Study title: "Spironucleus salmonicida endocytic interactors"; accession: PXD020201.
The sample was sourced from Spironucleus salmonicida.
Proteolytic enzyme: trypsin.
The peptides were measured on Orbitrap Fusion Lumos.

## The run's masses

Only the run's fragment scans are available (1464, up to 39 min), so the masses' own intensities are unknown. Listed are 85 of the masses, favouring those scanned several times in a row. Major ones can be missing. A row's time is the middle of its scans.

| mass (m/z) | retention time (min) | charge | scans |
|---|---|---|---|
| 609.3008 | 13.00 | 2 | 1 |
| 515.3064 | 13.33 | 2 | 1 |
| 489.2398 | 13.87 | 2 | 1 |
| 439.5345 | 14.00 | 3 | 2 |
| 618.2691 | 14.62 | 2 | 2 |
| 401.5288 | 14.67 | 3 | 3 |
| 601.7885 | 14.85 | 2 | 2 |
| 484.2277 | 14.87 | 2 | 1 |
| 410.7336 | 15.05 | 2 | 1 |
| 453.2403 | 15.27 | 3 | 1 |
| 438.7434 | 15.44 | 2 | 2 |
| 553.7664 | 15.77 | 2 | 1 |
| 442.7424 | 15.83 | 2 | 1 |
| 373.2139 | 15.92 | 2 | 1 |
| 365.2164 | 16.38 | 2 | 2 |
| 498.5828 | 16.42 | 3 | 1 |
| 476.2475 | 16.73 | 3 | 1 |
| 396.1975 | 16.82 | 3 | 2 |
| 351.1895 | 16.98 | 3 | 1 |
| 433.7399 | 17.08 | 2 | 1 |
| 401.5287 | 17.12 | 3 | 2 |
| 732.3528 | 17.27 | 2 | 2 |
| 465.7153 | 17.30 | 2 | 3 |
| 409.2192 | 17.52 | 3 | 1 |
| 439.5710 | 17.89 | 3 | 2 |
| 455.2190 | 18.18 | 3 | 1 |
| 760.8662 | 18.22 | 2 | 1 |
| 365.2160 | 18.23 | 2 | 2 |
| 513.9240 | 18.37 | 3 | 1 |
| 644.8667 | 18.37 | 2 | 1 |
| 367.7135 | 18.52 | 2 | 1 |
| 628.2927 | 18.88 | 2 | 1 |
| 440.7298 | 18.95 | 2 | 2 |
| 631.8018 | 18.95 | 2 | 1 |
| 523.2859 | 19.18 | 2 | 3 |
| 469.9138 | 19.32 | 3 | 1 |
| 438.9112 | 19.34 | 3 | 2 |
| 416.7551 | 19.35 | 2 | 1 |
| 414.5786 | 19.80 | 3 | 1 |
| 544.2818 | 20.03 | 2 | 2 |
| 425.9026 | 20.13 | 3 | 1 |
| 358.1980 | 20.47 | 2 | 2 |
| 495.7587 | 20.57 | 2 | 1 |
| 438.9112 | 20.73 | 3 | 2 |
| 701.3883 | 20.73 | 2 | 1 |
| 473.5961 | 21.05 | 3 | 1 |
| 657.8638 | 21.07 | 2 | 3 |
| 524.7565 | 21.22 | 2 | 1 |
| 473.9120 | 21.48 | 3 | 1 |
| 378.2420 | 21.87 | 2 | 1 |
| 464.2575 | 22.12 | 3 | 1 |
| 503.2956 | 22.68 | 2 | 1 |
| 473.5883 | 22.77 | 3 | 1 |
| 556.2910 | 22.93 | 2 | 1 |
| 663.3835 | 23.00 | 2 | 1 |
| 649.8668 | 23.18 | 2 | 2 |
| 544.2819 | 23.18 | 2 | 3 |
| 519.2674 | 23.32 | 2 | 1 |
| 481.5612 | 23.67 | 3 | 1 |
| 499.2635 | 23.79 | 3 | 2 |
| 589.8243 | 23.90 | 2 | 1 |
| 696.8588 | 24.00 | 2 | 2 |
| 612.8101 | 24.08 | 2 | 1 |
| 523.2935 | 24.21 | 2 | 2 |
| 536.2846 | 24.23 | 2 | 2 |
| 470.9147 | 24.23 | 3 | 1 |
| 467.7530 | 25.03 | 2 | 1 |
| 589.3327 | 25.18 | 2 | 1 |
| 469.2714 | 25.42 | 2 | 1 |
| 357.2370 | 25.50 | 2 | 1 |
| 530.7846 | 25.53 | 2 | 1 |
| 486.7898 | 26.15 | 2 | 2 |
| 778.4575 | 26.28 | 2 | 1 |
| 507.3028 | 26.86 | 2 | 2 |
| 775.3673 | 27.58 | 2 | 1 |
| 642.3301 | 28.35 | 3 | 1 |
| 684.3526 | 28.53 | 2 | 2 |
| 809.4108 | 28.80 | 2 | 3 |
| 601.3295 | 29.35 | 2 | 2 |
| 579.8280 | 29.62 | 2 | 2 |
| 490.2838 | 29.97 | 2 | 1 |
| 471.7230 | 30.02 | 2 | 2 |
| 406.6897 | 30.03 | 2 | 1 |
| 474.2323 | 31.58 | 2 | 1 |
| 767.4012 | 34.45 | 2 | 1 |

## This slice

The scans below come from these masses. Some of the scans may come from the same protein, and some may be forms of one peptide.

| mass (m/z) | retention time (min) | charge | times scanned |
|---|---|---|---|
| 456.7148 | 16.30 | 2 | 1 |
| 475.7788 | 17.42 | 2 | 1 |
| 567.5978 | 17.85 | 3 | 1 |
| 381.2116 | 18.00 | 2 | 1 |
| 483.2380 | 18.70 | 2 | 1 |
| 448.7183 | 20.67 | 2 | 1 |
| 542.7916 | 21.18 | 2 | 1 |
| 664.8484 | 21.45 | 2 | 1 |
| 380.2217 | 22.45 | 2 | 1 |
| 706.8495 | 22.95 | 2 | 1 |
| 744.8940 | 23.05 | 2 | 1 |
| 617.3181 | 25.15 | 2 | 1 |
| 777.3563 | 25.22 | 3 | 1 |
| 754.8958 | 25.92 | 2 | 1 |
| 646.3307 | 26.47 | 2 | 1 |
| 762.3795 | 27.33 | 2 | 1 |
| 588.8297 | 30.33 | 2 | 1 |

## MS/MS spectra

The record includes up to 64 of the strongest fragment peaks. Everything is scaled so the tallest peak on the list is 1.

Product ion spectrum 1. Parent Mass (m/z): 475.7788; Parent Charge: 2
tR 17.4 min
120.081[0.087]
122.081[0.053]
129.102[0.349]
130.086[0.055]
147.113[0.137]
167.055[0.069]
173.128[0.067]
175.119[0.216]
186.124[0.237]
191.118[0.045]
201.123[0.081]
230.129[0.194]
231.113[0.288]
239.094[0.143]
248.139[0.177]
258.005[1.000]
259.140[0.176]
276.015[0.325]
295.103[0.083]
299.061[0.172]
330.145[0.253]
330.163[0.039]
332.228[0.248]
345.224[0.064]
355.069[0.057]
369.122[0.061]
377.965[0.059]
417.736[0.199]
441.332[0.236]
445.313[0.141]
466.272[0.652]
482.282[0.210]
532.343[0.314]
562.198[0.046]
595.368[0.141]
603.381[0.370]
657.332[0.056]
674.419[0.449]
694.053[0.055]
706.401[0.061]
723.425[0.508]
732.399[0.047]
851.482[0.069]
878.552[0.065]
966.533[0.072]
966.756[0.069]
Annotated peaks: 175.119 [y1] | 345.224 [y3] | 482.282 [y4] | 595.368 [y5] | 723.425 [y6] | 851.482 [y7] | 706.401 [y6-17] | 417.736 [y7-17^2]
Putative peptide: VQQLHGLR (very strong, 98%)
Likely interfering peptide: QFAASIGKK [z=2] - 147.113 [y1] | 332.228 [y3] | 445.313 [y4] | 532.343 [y5] | 603.381 [y6] | 674.419 [y7]

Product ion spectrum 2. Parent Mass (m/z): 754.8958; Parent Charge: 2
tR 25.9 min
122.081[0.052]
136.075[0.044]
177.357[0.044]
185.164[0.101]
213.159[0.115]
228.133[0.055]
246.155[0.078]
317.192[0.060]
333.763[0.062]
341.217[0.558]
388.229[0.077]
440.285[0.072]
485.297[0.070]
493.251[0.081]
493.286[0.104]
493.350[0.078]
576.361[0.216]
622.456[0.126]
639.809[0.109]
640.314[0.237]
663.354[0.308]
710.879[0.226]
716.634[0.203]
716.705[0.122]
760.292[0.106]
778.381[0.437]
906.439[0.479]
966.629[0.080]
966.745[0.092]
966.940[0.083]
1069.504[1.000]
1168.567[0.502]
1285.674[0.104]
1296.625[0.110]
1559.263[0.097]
Annotated peaks: 246.155 [y2] | 317.192 [y3] | 388.229 [y4] | 663.354 [y6] | 778.381 [y7] | 906.439 [y8] | 1069.504 [y9] | 1168.567 [y10] | 1296.625 [y11] | 213.159 [b2] | 341.217 [b3] | 440.285 [b4] | 639.809 [y11-18^2] | 185.164 [a2] | 228.133 [internal QV] | 136.075 [Y immonium]
Putative peptide: VLQVYQDQFAAAR (very strong, 99%)

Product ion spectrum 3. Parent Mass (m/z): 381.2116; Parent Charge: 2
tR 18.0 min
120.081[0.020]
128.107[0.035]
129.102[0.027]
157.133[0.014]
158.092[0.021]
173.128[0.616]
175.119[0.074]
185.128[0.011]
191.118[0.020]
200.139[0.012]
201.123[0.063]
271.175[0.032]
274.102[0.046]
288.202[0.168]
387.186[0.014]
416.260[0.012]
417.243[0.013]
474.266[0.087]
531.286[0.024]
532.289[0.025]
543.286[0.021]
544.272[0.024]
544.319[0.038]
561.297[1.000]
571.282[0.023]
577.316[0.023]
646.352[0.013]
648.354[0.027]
Annotated peaks: 175.119 [y1] | 288.202 [y2] | 417.243 [y3] | 474.266 [y4] | 561.297 [y5] | 201.123 [b2] | 158.092 [y1-17] | 271.175 [y2-17] | 543.286 [y5-18] | 544.272 [y5-17] | 173.128 [a2] | 274.102 [internal SGE] | 387.186 [internal ISGE]
Putative peptide: SISGELR (very strong, 98%)

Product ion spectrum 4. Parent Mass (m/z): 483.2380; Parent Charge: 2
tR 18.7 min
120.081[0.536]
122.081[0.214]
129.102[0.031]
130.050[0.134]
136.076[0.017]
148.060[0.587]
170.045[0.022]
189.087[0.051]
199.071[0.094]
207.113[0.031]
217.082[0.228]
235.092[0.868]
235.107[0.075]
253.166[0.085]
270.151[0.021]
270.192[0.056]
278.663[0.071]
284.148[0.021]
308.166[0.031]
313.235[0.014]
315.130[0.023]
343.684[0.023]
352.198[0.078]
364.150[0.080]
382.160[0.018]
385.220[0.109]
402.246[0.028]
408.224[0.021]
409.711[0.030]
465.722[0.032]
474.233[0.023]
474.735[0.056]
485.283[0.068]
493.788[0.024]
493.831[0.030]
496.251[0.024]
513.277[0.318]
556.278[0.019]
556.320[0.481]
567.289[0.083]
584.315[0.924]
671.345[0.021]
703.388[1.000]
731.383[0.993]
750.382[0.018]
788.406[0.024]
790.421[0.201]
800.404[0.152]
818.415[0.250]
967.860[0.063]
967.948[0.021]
Annotated peaks: 148.060 [y1] | 235.092 [y2] | 382.160 [y3] | 270.192 [b2] | 385.220 [b3] | 513.277 [b4] | 584.315 [b5] | 731.383 [b6] | 818.415 [b7] | 409.711 [b7^2] | 130.050 [y1-18] | 217.082 [y2-18] | 364.150 [y3-18] | 253.166 [b2-17] | 496.251 [b4-17] | 567.289 [b5-17] | 284.148 [b5-17^2] | 800.404 [b7-18] | 485.283 [a4] | 556.320 [a5] | 703.388 [a6] | 790.421 [a7] | 474.233 [precursor-18^2] | 207.113 [internal FS-28] | 235.107 [internal FS] | 315.130 [internal DQA] | 120.081 [F immonium]
Putative peptide: LRDQAFSE (very strong, 99%)

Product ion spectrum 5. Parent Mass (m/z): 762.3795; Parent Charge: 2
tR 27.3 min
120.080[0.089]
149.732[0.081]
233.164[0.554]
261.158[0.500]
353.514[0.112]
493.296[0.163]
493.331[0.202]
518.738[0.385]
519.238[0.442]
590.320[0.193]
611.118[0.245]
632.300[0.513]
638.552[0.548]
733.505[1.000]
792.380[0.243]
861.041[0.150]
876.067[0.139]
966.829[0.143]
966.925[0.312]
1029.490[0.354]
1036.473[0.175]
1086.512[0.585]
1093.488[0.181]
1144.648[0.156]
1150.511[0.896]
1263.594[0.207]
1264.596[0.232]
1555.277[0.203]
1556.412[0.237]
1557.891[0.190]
Annotated peaks: 590.320 [y6] | 792.380 [y8] | 1036.473 [y10] | 518.738 [y10^2] | 1093.488 [y11] | 1150.511 [y12] | 1263.594 [y13] | 632.300 [y13^2] | 261.158 [b2] | 1029.490 [y11-64] | 1086.512 [y12-64] | 233.164 [a2] | 120.080 [F immonium] | 519.238 [y10^2 iso1] | 1264.596 [y13 iso1]
Putative peptide: FIIGGPM(ox)SDSGLTGR (strong, 90%)

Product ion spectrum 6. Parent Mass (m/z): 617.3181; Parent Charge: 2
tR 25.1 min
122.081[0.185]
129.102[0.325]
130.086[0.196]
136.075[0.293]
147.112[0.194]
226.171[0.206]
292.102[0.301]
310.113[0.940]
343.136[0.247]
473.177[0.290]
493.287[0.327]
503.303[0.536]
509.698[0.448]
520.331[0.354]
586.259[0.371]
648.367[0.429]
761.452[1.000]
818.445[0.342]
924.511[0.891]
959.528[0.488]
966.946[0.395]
Annotated peaks: 147.112 [y1] | 648.367 [y6] | 761.452 [y7] | 924.511 [y8] | 310.113 [b3] | 473.177 [b4] | 586.259 [b5] | 129.102 [y1-18] | 130.086 [y1-17] | 292.102 [b3-18] | 136.075 [Y immonium]
Putative peptide: DGHYIFPSAVK (strong, 90%)

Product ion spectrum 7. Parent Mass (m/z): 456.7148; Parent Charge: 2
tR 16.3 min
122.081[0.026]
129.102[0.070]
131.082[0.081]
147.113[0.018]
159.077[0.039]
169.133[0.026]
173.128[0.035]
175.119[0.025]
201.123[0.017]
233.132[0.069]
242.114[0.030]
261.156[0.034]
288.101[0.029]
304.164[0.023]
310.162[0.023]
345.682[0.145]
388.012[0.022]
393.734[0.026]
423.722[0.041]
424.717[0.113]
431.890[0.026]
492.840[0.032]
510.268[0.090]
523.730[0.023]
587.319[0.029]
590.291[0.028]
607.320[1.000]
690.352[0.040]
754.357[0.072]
Annotated peaks: 175.119 [y1] | 510.268 [y4] | 607.320 [y5] | 304.164 [y5^2] | 754.357 [y6] | 159.077 [b2] | 590.291 [y5-17] | 242.114 [b3-64] | 288.101 [b3-18] | 131.082 [a2] | 424.717 [precursor-64^2]
Putative peptide: SAM(ox)PSTFR (strong, 95%)

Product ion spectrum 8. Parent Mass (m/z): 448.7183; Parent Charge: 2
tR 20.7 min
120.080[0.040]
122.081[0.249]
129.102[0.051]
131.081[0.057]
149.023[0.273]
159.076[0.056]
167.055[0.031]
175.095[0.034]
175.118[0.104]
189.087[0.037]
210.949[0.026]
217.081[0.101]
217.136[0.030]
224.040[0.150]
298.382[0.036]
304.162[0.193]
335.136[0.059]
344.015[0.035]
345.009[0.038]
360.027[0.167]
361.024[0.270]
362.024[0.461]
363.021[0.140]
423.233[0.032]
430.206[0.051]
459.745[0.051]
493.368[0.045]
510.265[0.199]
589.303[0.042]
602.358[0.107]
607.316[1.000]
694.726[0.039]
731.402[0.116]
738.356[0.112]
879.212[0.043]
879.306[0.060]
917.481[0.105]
Compared with scan 7, the neutral mass is about 15.99 Da lighter. Shared peaks include scan 7's b2, y1, y4, y5 and y5^2. Shifted by that mass: scan 7's y6 to 738.356.
Annotated peaks: 175.118 [y1] | 423.233 [y3] | 510.265 [y4] | 607.316 [y5] | 304.162 [y5^2] | 738.356 [y6] | 159.076 [b2] | 589.303 [y5-18] | 131.081 [a2] | 120.080 [F immonium]
Putative peptide: SAMPSTFR (very strong, 99%)

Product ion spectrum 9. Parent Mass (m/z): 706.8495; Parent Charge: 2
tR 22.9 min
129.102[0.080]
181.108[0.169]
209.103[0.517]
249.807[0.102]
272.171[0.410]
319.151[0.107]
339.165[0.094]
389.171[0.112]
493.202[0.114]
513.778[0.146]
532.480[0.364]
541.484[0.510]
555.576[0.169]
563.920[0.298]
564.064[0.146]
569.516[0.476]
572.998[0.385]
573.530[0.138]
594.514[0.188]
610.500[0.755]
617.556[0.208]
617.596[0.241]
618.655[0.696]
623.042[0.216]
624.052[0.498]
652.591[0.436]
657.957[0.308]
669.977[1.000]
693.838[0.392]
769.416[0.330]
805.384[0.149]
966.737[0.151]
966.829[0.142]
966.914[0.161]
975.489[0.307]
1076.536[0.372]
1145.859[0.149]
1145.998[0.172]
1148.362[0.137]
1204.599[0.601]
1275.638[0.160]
Annotated peaks: 272.171 [y2] | 805.384 [y6] | 975.489 [y8] | 1076.536 [y9] | 1204.599 [y10] | 1275.638 [y11] | 209.103 [b2] | 319.151 [b3-18] | 181.108 [a2]
Putative peptide: HAQTGLEQFEPR (very strong, 99%)

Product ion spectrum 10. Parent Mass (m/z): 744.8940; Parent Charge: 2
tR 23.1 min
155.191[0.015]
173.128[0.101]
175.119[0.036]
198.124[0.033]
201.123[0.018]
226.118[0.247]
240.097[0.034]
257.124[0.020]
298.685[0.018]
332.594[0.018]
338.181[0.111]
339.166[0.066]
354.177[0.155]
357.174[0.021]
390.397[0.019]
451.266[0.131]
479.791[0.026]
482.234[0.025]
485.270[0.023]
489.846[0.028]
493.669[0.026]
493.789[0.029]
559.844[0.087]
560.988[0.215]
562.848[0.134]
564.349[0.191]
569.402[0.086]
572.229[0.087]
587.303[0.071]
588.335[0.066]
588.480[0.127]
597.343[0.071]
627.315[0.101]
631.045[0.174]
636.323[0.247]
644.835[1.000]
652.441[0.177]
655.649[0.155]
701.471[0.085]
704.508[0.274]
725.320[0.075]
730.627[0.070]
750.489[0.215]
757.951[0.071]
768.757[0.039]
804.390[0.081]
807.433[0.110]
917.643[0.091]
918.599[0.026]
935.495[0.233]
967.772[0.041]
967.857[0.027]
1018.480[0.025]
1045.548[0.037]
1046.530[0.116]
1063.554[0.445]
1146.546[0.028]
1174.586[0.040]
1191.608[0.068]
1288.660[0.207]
Annotated peaks: 175.119 [y1] | 338.181 [y2] | 451.266 [y3] | 564.349 [y4] | 807.433 [y6] | 935.495 [y7] | 1063.554 [y8] | 1191.608 [y9] | 1288.660 [y10] | 644.835 [y10^2] | 201.123 [b2] | 1045.548 [y8-18] | 1046.530 [y8-17] | 1174.586 [y9-17] | 587.303 [y9-18^2] | 636.323 [y10-17^2] | 173.128 [a2] | 198.124 [internal PQ-28] | 226.118 [internal PQ] | 257.124 [internal QQ] | 354.177 [internal PQQ] | 357.174 [internal QDI] | 482.234 [internal PQQQ] | 725.320 [internal PQQQQD]
Putative peptide: SLPQQQQDIIYR (very strong, 99%)

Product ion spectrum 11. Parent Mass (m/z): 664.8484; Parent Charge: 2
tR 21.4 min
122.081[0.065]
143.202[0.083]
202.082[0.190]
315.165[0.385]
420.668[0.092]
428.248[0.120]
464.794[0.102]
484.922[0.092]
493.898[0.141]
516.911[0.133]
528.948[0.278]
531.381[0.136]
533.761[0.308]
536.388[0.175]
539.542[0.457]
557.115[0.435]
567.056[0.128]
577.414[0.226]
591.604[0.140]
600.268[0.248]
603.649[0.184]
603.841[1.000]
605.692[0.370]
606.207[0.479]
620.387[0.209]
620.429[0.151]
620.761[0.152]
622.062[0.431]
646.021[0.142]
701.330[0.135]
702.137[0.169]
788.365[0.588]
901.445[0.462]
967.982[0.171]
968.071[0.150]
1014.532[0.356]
Annotated peaks: 701.330 [y7] | 788.365 [y8] | 901.445 [y9] | 1014.532 [y10] | 202.082 [b2] | 315.165 [b3] | 428.248 [b4]
Putative peptide: SNIIISGPNNSGR (strong, 90%)

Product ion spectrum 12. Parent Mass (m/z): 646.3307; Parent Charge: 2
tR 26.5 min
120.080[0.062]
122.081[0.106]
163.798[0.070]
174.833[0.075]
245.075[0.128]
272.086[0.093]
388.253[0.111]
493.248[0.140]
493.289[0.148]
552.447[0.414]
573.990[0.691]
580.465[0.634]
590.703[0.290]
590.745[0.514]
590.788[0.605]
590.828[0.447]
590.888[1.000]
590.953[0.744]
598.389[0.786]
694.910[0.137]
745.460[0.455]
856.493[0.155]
Annotated peaks: 388.253 [y3] | 598.389 [y5] | 745.460 [y6] | 856.493 [y7-17] | 272.086 [b3-18] | 120.080 [F immonium]
Putative peptide: SSDEQFPILQK (strong, 90%)

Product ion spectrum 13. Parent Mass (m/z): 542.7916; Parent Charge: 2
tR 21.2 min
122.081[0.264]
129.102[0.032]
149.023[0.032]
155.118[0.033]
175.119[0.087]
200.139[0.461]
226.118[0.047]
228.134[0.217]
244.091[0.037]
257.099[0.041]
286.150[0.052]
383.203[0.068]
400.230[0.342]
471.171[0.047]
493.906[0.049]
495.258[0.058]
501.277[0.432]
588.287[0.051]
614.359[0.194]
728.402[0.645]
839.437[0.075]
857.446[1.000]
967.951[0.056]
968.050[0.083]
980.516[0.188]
Annotated peaks: 175.119 [y1] | 400.230 [y3] | 501.277 [y4] | 614.359 [y5] | 728.402 [y6] | 857.446 [y7] | 228.134 [b2] | 286.150 [y2-17] | 383.203 [y3-17] | 839.437 [y7-18] | 200.139 [a2] | 226.118 [internal PQ] | 244.091 [internal EN]
Putative peptide: NLENLTPQR (very strong, 99%)

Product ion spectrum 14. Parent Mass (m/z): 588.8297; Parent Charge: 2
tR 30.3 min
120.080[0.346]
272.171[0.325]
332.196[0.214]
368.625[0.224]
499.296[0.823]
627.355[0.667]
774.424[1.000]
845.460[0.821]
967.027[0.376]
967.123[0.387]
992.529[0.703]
Annotated peaks: 272.171 [y2] | 499.296 [y5] | 627.355 [y6] | 774.424 [y7] | 845.460 [y8] | 992.529 [y9] | 332.196 [b3] | 120.080 [F immonium]
Putative peptide: LAFAFQGAVPR (very strong, 99%)

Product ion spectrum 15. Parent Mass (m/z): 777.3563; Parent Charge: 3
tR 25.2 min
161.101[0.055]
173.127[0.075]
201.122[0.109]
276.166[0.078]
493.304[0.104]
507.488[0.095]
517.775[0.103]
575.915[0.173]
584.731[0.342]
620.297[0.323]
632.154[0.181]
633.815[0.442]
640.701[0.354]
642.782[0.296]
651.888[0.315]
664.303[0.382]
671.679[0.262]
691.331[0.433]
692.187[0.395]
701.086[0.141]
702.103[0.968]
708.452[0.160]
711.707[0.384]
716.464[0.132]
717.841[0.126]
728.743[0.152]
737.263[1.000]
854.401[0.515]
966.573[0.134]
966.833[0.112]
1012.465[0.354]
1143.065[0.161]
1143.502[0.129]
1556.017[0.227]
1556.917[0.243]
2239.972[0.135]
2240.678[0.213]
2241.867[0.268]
Annotated peaks: 276.166 [y2] | 620.297 [y5] | 691.331 [y6] | 854.401 [y7] | 1012.465 [y9] | 1143.502 [y10] | 201.122 [b2] | 173.127 [a2]
Putative peptide: SIENTTAGDQGLMSAYATNETR (strong, 90%)

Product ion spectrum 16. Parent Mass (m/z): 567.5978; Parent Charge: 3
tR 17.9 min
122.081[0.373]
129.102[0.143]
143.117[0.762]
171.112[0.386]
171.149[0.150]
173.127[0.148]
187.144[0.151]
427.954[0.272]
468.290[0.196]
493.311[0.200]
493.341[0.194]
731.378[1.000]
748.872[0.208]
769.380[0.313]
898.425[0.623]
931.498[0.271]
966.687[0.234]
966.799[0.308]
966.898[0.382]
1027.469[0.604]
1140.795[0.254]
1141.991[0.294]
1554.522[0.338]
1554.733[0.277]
Annotated peaks: 468.290 [y4] | 769.380 [y7] | 898.425 [y8] | 1027.469 [y9] | 171.112 [b2] | 129.102 [y1-18] | 143.117 [a2]
Putative peptide: AVVEM(ox)QEEDADHLAK (strong, 90%)

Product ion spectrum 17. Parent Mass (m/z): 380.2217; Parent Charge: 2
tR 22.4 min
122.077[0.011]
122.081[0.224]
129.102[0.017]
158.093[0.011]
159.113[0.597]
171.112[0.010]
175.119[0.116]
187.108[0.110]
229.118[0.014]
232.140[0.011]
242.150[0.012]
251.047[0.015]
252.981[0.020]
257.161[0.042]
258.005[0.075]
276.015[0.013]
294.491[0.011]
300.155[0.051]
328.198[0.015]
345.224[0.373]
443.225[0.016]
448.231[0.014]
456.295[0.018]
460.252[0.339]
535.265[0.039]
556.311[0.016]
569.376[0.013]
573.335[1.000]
Annotated peaks: 175.119 [y1] | 345.224 [y3] | 460.252 [y4] | 573.335 [y5] | 187.108 [b2] | 158.093 [y1-17] | 257.161 [y2-17] | 328.198 [y3-17] | 443.225 [y4-17] | 556.311 [y5-17] | 159.113 [a2] | 171.112 [internal AV] | 229.118 [internal LD] | 300.155 [internal LDA]
Putative peptide: SVLDAVR (strong, 85%)

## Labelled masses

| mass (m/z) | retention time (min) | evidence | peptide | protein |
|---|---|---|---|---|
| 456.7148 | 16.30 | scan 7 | SAM(ox)PSTFR | methionine adenosyltransferase (V6LEX8) |
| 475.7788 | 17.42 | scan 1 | VQQLHGLR | 40S ribosomal protein S6 (V6LIB3) |
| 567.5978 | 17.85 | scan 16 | AVVEM(ox)QEEDADHLAK | Uncharacterized protein (V6LTB3) |
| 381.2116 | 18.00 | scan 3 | SISGELR | Xaa-Pro dipeptidase (V6LHC9) |
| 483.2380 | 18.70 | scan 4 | LRDQAFSE | Xaa-Pro dipeptidase (V6LHC9) |
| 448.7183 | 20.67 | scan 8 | SAMPSTFR | methionine adenosyltransferase (V6LEX8) |
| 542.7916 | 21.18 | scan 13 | NLENLTPQR | AAA family ATPase, CDC48 subfamily (A0A9P8RVV7) |
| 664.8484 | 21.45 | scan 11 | SNIIISGPNNSGR | AAA family ATPase, CDC48 subfamily (A0A9P8RVV7) |
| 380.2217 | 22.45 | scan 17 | SVLDAVR | AAA family ATPase, CDC48 subfamily (A0A9P8RVV7) |
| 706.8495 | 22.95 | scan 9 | HAQTGLEQFEPR | AAA family ATPase, CDC48 subfamily (A0A9P8RVV7) |
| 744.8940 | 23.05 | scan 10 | SLPQQQQDIIYR | methionine adenosyltransferase (V6LEX8) |
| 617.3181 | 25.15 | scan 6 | DGHYIFPSAVK | Xaa-Pro dipeptidase (V6LHC9) |
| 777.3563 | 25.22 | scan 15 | SIENTTAGDQGLMSAYATNETR | methionine adenosyltransferase (V6LEX8) |
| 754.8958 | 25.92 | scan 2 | VLQVYQDQFAAAR | Uncharacterized protein (V6LTB3) |
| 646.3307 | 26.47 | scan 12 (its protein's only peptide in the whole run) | SSDEQFPILQK | Uncharacterized protein (V6LVK1) (rests on one peptide) |
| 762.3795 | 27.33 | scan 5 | FIIGGPM(ox)SDSGLTGR | methionine adenosyltransferase (V6LEX8) |
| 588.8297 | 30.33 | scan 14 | LAFAFQGAVPR | Uncharacterized protein (V6LTB3) |

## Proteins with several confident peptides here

- Scans 2, 14 and 16: 3 peptides of Uncharacterized protein (SS50377_11988, V6LTB3). These scans cover residues 346-356 and 425-452 of its 467 residues.
- Scans 3, 4 and 6: 3 peptides of Xaa-Pro dipeptidase (SS50377_16255, V6LHC9). These scans cover residues 138-144, 418-428 and 436-443 of its 443 residues.
- Scans 5, 7, 8, 10 and 15: 4 peptides of methionine adenosyltransferase (SS50377_17592, V6LEX8). These scans cover residues 116-145, 250-261 and 288-302 of its 446 residues.
- Scans 9, 11, 13 and 17: 4 peptides of AAA family ATPase, CDC48 subfamily (SS50377_27334, A0A9P8RVV7). These scans cover residues 157-169, 207-215, 317-323 and 327-338 of its 519 residues.